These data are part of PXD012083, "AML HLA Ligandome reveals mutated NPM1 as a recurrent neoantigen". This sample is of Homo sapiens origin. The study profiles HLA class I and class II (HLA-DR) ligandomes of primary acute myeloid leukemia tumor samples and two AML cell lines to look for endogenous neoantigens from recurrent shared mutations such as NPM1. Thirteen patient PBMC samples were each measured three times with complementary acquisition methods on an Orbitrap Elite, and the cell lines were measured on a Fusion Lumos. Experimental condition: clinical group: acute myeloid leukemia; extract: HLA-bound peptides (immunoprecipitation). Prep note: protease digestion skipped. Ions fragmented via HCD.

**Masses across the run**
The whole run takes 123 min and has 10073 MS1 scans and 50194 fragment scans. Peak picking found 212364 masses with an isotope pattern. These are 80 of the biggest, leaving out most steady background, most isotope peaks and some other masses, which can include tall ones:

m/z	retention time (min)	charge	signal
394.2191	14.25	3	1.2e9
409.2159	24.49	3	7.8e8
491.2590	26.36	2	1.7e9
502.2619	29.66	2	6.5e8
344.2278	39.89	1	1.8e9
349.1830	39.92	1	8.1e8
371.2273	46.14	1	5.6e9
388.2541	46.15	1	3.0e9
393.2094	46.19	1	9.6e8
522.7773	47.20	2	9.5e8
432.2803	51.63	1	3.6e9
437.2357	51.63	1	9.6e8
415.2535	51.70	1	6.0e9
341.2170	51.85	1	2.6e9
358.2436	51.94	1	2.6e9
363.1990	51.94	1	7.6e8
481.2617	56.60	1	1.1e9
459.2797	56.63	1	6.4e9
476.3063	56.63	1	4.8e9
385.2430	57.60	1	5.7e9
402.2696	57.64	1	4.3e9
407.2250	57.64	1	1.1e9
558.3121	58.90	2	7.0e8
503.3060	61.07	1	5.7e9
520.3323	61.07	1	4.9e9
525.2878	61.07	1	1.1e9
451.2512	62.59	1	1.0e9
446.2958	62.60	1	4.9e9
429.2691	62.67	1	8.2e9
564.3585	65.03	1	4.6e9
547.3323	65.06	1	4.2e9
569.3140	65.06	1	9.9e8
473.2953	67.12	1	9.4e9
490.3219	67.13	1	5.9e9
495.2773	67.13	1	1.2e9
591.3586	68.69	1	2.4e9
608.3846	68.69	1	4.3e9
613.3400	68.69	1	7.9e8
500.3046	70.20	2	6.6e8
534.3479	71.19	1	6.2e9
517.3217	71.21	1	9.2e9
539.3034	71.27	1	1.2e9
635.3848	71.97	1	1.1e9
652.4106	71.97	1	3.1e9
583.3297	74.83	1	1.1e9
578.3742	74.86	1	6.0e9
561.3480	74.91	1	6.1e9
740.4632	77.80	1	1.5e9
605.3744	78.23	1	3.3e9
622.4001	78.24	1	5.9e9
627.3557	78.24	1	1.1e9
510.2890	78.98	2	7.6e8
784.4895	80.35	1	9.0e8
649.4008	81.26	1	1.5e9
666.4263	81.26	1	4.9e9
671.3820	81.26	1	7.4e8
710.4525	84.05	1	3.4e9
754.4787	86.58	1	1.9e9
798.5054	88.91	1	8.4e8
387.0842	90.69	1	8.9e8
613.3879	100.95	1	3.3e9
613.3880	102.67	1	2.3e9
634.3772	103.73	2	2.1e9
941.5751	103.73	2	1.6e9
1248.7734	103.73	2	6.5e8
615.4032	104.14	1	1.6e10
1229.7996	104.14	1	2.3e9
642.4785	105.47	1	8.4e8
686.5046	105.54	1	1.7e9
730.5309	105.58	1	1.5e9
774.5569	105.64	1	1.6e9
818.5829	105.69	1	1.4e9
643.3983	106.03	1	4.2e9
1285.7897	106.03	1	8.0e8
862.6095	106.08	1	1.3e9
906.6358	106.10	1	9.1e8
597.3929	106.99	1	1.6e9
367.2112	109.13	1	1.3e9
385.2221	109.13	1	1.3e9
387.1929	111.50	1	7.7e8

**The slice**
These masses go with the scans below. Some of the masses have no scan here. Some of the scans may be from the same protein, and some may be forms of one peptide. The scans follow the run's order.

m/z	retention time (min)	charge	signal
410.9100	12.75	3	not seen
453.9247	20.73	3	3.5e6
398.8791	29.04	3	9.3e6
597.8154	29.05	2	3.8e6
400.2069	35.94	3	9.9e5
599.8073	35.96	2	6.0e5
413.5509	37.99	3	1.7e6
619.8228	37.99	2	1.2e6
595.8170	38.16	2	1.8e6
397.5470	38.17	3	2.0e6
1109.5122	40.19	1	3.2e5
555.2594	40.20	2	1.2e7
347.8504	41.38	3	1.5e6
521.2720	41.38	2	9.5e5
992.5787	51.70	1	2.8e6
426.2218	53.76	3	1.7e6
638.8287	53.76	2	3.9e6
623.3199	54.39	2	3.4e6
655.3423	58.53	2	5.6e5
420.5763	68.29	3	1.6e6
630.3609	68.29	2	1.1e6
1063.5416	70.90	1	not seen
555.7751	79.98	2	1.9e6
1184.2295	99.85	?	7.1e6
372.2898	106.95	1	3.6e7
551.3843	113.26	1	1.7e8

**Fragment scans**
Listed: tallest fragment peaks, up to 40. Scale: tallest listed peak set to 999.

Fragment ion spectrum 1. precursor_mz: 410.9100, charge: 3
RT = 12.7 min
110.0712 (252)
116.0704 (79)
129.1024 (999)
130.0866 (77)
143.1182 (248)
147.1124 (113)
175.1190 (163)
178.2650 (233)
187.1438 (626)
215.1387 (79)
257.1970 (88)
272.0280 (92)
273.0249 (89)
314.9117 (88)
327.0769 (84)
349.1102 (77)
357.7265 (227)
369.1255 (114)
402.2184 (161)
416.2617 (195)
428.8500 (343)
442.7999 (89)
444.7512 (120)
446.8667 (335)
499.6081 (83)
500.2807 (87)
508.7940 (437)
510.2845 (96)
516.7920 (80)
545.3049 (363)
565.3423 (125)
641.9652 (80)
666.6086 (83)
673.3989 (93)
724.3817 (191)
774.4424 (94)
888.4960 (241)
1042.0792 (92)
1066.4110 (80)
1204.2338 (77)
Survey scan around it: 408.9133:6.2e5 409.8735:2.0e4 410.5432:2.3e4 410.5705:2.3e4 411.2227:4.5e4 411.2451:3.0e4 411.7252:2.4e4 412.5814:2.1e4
Peptide: TLKNTKEIQR
How sure: very strong
Lower-ranked matches: n/a
Ion assignments:
- y_1+, 175.1190
- y_3+, 416.2617
- y_4+, 545.3049
- y_5+, 673.3989
- y_6+, 774.4424
- y_7+, 888.4960
- y_7++, 444.7512
- y_8++, 508.7940
- y_9++, 565.3423
- b_2+, 215.1387
- y_8-NH3++, 500.2807
- a_2+, 187.1438

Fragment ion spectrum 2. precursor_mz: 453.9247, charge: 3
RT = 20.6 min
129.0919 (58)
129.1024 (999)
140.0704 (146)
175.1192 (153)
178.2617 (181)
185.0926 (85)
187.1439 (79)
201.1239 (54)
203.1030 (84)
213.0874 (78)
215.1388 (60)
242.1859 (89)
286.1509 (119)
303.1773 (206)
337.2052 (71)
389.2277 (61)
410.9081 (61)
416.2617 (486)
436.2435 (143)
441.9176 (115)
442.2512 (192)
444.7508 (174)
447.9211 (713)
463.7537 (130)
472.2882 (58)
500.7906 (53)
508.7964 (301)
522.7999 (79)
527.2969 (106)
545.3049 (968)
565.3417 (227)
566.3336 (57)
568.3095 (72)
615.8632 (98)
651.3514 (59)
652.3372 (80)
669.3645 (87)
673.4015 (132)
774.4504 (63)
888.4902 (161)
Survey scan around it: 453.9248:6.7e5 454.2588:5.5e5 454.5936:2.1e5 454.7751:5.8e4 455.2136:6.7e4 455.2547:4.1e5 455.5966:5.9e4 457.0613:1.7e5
Compared with scan 1, this peptide measures about 129.04 Da heavier. Shared peaks include scan 1's y_3+, y_4+, y_5+, y_6+, y_7+, y_7++, y_8++ and y_9++.
Peptide: ETLKNTKEIQR
How sure: very strong
Lower-ranked matches: n/a
Ion assignments:
- y_1+, 175.1192
- y_2+, 303.1773
- y_3+, 416.2617
- y_4+, 545.3049
- y_5+, 673.4015
- y_5++, 337.2052
- y_6+, 774.4504
- y_7+, 888.4902
- y_7++, 444.7508
- y_8++, 508.7964
- y_9++, 565.3417
- y_10++, 615.8632
- y_10+++, 410.9081
- y_2-NH3+, 286.1509
- y_4-H2O+, 527.2969
- b_2-H2O+, 213.0874
- b_5-H2O+, 568.3095
- b_6-H2O+, 669.3645
- b_8-H2O++, 463.7537
- a_2+, 203.1030
- precursor-H2O+++, 447.9211
- int. TL-CO, 187.1439
- int. TL, 215.1388
- int. LK, 242.1859
- int. KNTK, 472.2882

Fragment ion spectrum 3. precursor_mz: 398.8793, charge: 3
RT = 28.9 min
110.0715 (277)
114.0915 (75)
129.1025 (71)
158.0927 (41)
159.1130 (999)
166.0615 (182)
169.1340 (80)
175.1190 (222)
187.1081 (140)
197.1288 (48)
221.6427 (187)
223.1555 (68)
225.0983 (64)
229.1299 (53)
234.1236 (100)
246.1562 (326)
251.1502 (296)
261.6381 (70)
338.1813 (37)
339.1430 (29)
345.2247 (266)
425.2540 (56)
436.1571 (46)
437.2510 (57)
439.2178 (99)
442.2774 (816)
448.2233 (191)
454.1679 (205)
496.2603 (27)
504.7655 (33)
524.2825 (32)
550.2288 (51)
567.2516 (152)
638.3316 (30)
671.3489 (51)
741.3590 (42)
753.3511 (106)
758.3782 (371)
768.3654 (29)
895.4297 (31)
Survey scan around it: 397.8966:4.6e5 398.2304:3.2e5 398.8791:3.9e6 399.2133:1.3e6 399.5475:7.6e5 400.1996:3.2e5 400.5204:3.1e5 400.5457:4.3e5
Peptide: SVIHSNDPVAR
How sure: very strong
Lower-ranked matches: n/a
Ion assignments:
- y_1+, 175.1190
- y_2+, 246.1562
- y_3+, 345.2247
- y_4+, 442.2774
- y_4++, 221.6427
- y_6+, 671.3489
- y_7+, 758.3782
- y_8++, 448.2233
- y_9++, 504.7655
- b_2+, 187.1081
- b_4+, 437.2510
- b_5+, 524.2825
- b_6+, 638.3316
- b_7+, 753.3511
- y_1-NH3+, 158.0927
- y_2-NH3+, 229.1299
- y_4-NH3+, 425.2540
- y_7-NH3+, 741.3590
- y_8-H2O++, 439.2178
- a_2+, 159.1130
- int. PV-CO, 169.1340
- int. PV, 197.1288
- int. IH-CO, 223.1555
- int. HS, 225.0983
- int. IH, 251.1502
- int. IHS, 338.1813
- int. HSN, 339.1430
- int. HSND, 454.1679
- imm(H), 110.0715

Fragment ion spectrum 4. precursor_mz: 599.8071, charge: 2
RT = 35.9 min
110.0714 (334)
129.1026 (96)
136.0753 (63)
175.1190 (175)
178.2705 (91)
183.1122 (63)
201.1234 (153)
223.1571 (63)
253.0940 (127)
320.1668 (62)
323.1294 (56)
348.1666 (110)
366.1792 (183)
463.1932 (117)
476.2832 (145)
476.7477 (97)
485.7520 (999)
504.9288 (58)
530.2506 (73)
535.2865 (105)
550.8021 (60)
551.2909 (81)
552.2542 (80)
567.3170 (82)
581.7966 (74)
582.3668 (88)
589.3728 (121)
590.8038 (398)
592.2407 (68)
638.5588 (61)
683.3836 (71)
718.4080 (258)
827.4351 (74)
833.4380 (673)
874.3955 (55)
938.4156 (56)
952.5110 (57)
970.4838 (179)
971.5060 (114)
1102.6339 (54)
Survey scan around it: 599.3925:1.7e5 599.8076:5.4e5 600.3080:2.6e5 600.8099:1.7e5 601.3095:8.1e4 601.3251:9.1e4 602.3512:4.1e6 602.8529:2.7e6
Peptide: EVHDEITVTR
How sure: very strong
Lower-ranked matches: n/a
Ion assignments:
- y_1+, 175.1190
- y_4+, 476.2832
- y_5+, 589.3728
- y_6+, 718.4080
- y_7+, 833.4380
- y_8++, 485.7520
- y_9++, 535.2865
- b_3+, 366.1792
- y_8-H2O++, 476.7477
- b_3-H2O+, 348.1666
- b_4-H2O+, 463.1932
- b_5-H2O+, 592.2407
- a_2+, 201.1234
- precursor-H2O++, 590.8038
- int. HD, 253.0940
- imm(H), 110.0714

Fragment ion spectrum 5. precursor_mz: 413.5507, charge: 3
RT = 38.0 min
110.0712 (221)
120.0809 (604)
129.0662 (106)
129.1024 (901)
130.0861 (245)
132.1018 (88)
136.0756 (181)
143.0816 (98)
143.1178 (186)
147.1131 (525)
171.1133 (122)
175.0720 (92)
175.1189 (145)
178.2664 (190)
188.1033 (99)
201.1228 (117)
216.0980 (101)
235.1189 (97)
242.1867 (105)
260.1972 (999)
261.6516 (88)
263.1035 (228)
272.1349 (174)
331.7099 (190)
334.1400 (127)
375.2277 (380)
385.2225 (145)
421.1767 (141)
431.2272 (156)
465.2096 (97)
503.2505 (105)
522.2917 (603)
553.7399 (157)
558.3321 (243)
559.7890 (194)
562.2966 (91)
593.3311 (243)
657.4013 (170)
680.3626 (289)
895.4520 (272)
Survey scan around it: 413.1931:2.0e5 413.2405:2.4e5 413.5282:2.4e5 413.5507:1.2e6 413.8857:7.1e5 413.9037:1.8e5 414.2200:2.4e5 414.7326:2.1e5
Peptide: NTKSQSAFDLK
How sure: very strong
Lower-ranked matches: n/a
Ion assignments:
- y_1+, 147.1131
- y_2+, 260.1972
- y_3+, 375.2277
- y_4+, 522.2917
- y_4++, 261.6516
- y_5+, 593.3311
- y_6+, 680.3626
- y_8+, 895.4520
- b_2+, 216.0980
- b_4+, 431.2272
- y_1-H2O+, 129.1024
- y_1-NH3+, 130.0861
- y_2-H2O+, 242.1867
- a_2+, 188.1033
- int. FD, 263.1035
- int. AFD, 334.1400
- imm(F), 120.0809

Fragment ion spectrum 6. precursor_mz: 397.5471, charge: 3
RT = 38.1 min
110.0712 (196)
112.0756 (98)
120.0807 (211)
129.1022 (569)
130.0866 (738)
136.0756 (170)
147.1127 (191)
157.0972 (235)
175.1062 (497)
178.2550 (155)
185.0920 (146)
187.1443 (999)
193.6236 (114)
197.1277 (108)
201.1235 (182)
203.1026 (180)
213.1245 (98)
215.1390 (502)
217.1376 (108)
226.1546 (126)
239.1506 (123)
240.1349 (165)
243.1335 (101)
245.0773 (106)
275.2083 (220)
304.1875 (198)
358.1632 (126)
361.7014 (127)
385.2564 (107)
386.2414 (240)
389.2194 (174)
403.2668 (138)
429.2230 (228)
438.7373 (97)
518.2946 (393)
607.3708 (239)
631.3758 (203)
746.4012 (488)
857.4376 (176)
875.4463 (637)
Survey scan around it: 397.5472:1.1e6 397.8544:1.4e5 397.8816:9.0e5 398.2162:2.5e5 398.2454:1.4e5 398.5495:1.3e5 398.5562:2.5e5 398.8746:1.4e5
Peptide: TTIEDLDQKK
How sure: very strong
Lower-ranked matches: n/a
Ion assignments:
- y_1+, 147.1127
- y_2+, 275.2083
- y_3+, 403.2668
- y_4+, 518.2946
- y_5+, 631.3758
- y_6+, 746.4012
- y_7+, 875.4463
- b_2+, 203.1026
- y_1-H2O+, 129.1022
- y_1-NH3+, 130.0866
- y_3-H2O+, 385.2564
- y_3-NH3+, 386.2414
- y_3-NH3++, 193.6236
- y_7-H2O+, 857.4376
- y_7-H2O++, 429.2230
- b_2-H2O+, 185.0920
- a_2+, 175.1062
- int. TI-CO, 187.1443
- int. TI-H2O, 197.1277
- int. TI, 215.1390
- int. IE, 243.1335
- int. ED, 245.0773
- int. IED, 358.1632

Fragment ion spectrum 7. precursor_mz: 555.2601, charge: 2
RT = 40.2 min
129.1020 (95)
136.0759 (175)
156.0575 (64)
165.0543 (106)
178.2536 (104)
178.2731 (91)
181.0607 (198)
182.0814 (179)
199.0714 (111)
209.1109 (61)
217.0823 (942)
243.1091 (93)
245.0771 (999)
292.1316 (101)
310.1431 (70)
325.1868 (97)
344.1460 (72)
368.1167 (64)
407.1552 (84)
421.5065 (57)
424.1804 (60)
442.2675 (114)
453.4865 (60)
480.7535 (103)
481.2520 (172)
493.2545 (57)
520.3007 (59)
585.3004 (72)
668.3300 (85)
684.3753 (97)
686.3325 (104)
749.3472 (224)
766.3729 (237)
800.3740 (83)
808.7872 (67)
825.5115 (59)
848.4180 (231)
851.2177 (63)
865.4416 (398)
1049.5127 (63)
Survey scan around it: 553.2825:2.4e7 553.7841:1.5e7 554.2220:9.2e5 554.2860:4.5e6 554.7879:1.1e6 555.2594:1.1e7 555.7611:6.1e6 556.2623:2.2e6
Peptide: DEVDKVNQY
How sure: very strong
Lower-ranked matches: n/a
Ion assignments:
- y_1+, 182.0814
- y_2+, 310.1431
- y_3+, 424.1804
- y_6+, 766.3729
- y_7+, 865.4416
- b_2+, 245.0771
- b_3+, 344.1460
- b_6+, 686.3325
- b_7+, 800.3740
- y_2-H2O+, 292.1316
- y_3-NH3+, 407.1552
- y_6-NH3+, 749.3472
- y_7-NH3+, 848.4180
- b_6-H2O+, 668.3300
- a_2+, 217.0823
- int. NQ, 243.1091
- int. VDKV, 442.2675
- imm(Y), 136.0759

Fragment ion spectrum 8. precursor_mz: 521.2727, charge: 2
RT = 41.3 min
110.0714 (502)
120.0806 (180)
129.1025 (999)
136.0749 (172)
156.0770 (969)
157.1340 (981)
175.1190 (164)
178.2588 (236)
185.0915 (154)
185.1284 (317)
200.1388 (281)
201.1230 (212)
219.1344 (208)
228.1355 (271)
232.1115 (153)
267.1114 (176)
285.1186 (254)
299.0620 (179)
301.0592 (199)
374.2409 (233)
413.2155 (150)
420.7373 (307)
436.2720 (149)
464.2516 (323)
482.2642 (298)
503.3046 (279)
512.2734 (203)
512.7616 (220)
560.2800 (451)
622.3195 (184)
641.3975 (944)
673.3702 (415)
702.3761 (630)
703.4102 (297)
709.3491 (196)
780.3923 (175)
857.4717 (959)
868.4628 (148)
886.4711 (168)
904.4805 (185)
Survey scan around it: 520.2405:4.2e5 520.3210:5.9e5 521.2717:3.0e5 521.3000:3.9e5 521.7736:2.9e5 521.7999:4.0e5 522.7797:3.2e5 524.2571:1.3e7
Peptide: (pyro)-QEKLFKEH
How sure: very strong
Lower-ranked matches: n/a
Ion assignments:
- y_1+, 156.0770
- y_2+, 285.1186
- y_3+, 413.2155
- y_4+, 560.2800
- y_5+, 673.3702
- b_4+, 482.2642
- b_7+, 886.4711
- y_2-H2O+, 267.1114
- b_4-H2O+, 464.2516
- b_7-H2O+, 868.4628
- precursor-H2O++, 512.2734
- precursor-NH3++, 512.7616
- imm(H), 110.0714
- imm(F), 120.0806

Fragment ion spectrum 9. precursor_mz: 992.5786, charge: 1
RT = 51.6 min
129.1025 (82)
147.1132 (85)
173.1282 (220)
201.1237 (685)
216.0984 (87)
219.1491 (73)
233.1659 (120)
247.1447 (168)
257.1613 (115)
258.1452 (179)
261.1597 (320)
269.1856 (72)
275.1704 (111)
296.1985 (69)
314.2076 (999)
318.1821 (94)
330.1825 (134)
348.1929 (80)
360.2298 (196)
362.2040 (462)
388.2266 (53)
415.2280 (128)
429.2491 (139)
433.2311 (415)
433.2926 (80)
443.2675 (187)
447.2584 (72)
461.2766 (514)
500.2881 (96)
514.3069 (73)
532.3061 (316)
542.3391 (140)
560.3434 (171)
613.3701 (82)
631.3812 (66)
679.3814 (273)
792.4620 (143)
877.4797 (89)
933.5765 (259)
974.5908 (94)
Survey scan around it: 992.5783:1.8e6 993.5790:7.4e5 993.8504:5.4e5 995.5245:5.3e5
Peptide: TVIFVASQK
How sure: very strong
Lower-ranked matches: n/a
Ion assignments:
- y_1+, 147.1132
- y_2+, 275.1704
- y_3+, 362.2040
- y_5+, 532.3061
- y_6+, 679.3814
- y_7+, 792.4620
- b_2+, 201.1237
- b_3+, 314.2076
- b_4+, 461.2766
- b_5+, 560.3434
- b_6+, 631.3812
- y_1-H2O+, 129.1025
- y_2-H2O+, 257.1613
- y_4-H2O+, 415.2280
- b_4-H2O+, 443.2675
- b_5-H2O+, 542.3391
- b_6-H2O+, 613.3701
- a_2+, 173.1282
- int. SQ, 216.0984
- int. FV-CO, 219.1491
- int. IF-CO, 233.1659
- int. FV, 247.1447
- int. VAS, 258.1452
- int. IF, 261.1597
- int. FVA, 318.1821
- int. VIF, 360.2298

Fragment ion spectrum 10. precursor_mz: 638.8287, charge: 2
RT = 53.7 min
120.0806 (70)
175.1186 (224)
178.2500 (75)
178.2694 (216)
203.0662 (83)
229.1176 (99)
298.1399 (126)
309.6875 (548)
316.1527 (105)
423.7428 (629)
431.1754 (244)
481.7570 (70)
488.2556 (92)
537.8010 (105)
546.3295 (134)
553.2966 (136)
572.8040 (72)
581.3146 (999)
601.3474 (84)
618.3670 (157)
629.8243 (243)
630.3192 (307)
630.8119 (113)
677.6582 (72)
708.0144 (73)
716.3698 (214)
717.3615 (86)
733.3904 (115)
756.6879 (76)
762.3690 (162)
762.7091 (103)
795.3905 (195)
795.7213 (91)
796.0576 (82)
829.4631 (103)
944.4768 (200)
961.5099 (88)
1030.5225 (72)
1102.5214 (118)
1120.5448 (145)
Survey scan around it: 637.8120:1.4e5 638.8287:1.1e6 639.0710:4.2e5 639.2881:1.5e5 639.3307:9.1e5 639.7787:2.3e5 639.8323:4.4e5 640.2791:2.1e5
Peptide: DSIDIDISSRR
How sure: very strong
Lower-ranked matches: n/a
Ion assignments:
- y_1+, 175.1186
- y_5+, 618.3670
- y_5++, 309.6875
- y_6+, 733.3904
- y_7++, 423.7428
- y_8+, 961.5099
- y_9++, 537.8010
- y_10++, 581.3146
- b_2+, 203.0662
- b_3+, 316.1527
- b_4+, 431.1754
- b_10+, 1102.5214
- y_4-NH3+, 488.2556
- y_5-NH3+, 601.3474
- y_6-NH3+, 716.3698
- y_7-NH3+, 829.4631
- y_8-NH3+, 944.4768
- y_10-NH3++, 572.8040
- b_3-H2O+, 298.1399
- precursor-H2O++, 629.8243
- precursor-NH3++, 630.3192
- int. ID, 229.1176

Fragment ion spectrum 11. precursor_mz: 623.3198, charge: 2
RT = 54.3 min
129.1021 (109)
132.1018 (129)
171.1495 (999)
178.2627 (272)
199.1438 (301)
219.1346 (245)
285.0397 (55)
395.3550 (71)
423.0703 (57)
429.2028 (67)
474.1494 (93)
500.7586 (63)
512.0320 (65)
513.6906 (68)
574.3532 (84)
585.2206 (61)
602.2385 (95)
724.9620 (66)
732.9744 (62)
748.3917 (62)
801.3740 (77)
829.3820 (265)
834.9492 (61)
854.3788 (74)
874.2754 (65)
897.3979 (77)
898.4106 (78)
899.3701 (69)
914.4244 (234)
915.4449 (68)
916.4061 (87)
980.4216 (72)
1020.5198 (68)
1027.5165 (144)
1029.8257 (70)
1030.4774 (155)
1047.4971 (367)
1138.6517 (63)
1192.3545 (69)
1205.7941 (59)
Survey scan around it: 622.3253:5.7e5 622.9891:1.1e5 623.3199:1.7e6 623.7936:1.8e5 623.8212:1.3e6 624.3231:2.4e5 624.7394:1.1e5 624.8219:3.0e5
Peptide: VVDDNEKNLSL
How sure: very strong
Lower-ranked matches: n/a
Ion assignments:
- y_1+, 132.1018
- y_2+, 219.1346
- y_5+, 574.3532
- y_9+, 1047.4971
- b_2+, 199.1438
- b_4+, 429.2028
- b_8+, 914.4244
- b_9+, 1027.5165
- y_8-NH3+, 915.4449
- y_9-NH3+, 1030.4774
- b_8-NH3+, 897.3979
- a_2+, 171.1495
- int. DDNE, 474.1494

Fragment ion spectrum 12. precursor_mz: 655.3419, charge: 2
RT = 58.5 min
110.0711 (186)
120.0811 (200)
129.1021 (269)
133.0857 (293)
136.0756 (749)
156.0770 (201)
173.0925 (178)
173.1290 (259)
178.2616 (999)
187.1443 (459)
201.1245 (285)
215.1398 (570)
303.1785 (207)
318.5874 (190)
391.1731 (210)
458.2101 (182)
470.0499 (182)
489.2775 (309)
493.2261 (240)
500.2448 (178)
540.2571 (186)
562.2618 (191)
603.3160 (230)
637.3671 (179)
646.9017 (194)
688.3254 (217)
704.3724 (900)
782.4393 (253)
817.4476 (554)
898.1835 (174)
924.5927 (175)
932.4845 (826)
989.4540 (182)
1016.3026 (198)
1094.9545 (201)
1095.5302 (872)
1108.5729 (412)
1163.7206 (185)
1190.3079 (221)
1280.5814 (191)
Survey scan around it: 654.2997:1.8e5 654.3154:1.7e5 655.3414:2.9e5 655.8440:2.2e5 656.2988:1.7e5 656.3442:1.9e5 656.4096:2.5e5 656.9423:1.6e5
Peptide: LTYDLTNSVQR
How sure: very strong
Lower-ranked matches: n/a
Ion assignments:
- y_2+, 303.1785
- y_4+, 489.2775
- y_5+, 603.3160
- y_6+, 704.3724
- y_7+, 817.4476
- y_8+, 932.4845
- y_9+, 1095.5302
- b_2+, 215.1398
- b_4+, 493.2261
- a_2+, 187.1443
- imm(Y), 136.0756

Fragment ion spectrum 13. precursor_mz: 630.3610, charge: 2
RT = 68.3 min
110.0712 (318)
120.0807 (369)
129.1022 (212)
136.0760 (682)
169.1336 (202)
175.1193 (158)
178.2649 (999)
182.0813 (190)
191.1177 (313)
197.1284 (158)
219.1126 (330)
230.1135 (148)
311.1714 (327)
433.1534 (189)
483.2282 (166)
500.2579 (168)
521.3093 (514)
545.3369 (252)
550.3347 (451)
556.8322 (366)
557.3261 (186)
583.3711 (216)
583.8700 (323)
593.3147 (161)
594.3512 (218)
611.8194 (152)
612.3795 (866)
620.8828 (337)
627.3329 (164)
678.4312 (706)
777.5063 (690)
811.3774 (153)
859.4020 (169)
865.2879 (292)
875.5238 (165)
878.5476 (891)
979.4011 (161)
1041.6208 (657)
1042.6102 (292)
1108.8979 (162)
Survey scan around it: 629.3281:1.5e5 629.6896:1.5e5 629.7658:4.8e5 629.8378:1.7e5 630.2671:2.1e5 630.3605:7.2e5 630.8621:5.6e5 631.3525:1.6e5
Peptide: FAYTVKYVLR
How sure: very strong
Lower-ranked matches: n/a
Ion assignments:
- y_1+, 175.1193
- y_4+, 550.3347
- y_5+, 678.4312
- y_6+, 777.5063
- y_7+, 878.5476
- y_8+, 1041.6208
- y_8++, 521.3093
- y_9++, 556.8322
- b_2+, 219.1126
- b_4+, 483.2282
- a_2+, 191.1177
- imm(F), 120.0807
- imm(Y), 136.0760

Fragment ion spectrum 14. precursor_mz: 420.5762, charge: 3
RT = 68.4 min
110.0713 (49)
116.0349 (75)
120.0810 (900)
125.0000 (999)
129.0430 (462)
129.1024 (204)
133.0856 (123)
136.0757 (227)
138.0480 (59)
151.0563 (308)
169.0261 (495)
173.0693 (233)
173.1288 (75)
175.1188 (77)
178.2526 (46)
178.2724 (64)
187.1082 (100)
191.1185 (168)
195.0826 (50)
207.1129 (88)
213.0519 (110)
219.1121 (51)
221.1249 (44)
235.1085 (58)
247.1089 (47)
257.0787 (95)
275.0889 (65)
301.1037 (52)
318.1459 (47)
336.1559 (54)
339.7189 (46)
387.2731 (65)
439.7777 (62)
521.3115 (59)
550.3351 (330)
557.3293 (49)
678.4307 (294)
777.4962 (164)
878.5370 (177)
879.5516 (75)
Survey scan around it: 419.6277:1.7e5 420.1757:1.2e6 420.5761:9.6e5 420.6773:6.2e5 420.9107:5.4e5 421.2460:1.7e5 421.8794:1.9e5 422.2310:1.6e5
Same neutral mass as scan 13, in a different charge state and at about the same time. Shared peaks include scan 13's b_2+, y_1+, y_4+, y_5+, y_6+, y_7+ and y_8++.
Peptide: FAYTVKYVLR
How sure: very strong
Lower-ranked matches: n/a
Ion assignments:
- y_1+, 175.1188
- y_3+, 387.2731
- y_4+, 550.3351
- y_5+, 678.4307
- y_5++, 339.7189
- y_6+, 777.4962
- y_7+, 878.5370
- y_7++, 439.7777
- y_8++, 521.3115
- b_2+, 219.1121
- a_2+, 191.1185
- int. AYT-H2O, 318.1459
- int. AYT, 336.1559
- imm(F), 120.0810
- imm(Y), 136.0757

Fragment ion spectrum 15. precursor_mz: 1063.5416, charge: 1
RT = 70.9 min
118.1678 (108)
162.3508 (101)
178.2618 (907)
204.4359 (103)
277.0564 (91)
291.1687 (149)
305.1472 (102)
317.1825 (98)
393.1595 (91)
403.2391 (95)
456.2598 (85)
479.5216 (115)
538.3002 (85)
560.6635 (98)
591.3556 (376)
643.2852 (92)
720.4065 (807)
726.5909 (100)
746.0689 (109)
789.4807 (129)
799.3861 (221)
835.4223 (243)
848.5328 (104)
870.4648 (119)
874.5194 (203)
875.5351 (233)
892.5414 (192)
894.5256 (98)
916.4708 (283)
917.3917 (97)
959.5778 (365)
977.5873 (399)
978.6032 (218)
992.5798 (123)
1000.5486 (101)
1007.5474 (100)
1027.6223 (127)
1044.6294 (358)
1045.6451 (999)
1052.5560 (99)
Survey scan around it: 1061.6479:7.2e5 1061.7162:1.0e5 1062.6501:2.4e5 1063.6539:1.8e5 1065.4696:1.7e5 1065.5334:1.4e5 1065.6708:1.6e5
Peptide: VEDEGLRVF
How sure: strong
Lower-ranked matches: n/a
Ion assignments:
- y_5+, 591.3556
- y_7+, 835.4223
- b_6+, 643.2852
- b_7+, 799.3861
- y_3-H2O+, 403.2391

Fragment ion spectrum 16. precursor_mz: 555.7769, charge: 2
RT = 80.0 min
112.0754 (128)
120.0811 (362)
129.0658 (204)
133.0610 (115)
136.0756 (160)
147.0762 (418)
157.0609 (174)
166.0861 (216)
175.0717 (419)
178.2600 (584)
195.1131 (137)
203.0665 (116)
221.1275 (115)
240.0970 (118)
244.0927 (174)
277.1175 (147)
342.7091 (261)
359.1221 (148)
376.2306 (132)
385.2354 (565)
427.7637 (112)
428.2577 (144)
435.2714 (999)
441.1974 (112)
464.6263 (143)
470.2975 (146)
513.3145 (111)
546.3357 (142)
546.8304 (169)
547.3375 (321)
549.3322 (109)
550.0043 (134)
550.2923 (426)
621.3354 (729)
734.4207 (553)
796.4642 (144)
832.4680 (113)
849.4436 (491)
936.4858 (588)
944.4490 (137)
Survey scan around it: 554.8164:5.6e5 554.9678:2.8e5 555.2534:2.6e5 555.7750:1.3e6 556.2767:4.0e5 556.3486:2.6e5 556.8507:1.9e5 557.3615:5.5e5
Peptide: SSSDLADLRF
How sure: very strong
Lower-ranked matches: n/a
Ion assignments:
- y_1+, 166.0861
- y_3+, 435.2714
- y_4+, 550.2923
- y_5+, 621.3354
- y_6+, 734.4207
- y_7+, 849.4436
- y_8+, 936.4858
- b_2+, 175.0717
- b_2-H2O+, 157.0609
- b_3-H2O+, 244.0927
- b_4-H2O+, 359.1221
- a_2+, 147.0762
- int. SD, 203.0665
- imm(F), 120.0811

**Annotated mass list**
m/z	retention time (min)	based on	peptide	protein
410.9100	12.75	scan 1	TLKNTKEIQR	SMC2
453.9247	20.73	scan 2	ETLKNTKEIQR	SMC2
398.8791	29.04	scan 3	SVIHSNDPVAR	INTS7
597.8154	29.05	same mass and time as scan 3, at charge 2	SVIHSNDPVAR	INTS7
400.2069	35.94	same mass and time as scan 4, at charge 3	EVHDEITVTR	SMC2
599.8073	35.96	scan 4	EVHDEITVTR	SMC2
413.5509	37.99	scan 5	NTKSQSAFDLK	SMC2
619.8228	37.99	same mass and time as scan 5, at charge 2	NTKSQSAFDLK	SMC2
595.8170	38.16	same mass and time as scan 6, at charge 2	TTIEDLDQKK	SMC2
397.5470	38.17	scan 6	TTIEDLDQKK	SMC2
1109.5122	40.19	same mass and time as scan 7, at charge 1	DEVDKVNQY	INPP5F
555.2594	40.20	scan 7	DEVDKVNQY	INPP5F
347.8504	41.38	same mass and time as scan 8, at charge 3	(pyro)-QEKLFKEH	KMT5B
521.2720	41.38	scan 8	(pyro)-QEKLFKEH	KMT5B
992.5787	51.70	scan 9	TVIFVASQK	INTS7
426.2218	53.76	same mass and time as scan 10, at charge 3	DSIDIDISSRR	KMT5B
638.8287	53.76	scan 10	DSIDIDISSRR	KMT5B
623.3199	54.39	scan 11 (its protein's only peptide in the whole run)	VVDDNEKNLSL	NRIP3 (rests on one peptide)
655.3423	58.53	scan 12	LTYDLTNSVQR	INPP5F
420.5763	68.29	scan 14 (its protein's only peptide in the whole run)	FAYTVKYVLR	UBE2J2 (rests on one peptide)
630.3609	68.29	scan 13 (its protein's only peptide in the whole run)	FAYTVKYVLR	UBE2J2 (rests on one peptide)
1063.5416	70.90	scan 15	VEDEGLRVF	RASA3
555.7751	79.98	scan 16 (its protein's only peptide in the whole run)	SSSDLADLRF	NRROS (rests on one peptide)
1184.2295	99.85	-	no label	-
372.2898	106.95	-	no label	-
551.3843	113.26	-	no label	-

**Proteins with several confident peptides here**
- Scans 1, 2, 4, 5 and 6: 5 peptides of Structural maintenance of chromosomes protein 2 (SMC2, O95347). These scans cover residues 96-105, 310-320, 757-767 and 1017-1026 of its 1197 residues.
- Scans 3 and 9: 2 peptides of Integrator complex subunit 7 (INTS7, Q9NVH2). These scans cover residues 109-119 and 495-503 of its 962 residues.
- Scans 7 and 12: 2 peptides of Phosphatidylinositide phosphatase SAC2 (INPP5F, Q9Y2H2). These scans cover residues 180-190 and 656-664 of its 1132 residues.
- Scans 8 and 10: 2 peptides of Histone-lysine N-methyltransferase KMT5B (KMT5B, Q4FZB7). These scans cover residues 174-181 and 865-875 of its 885 residues.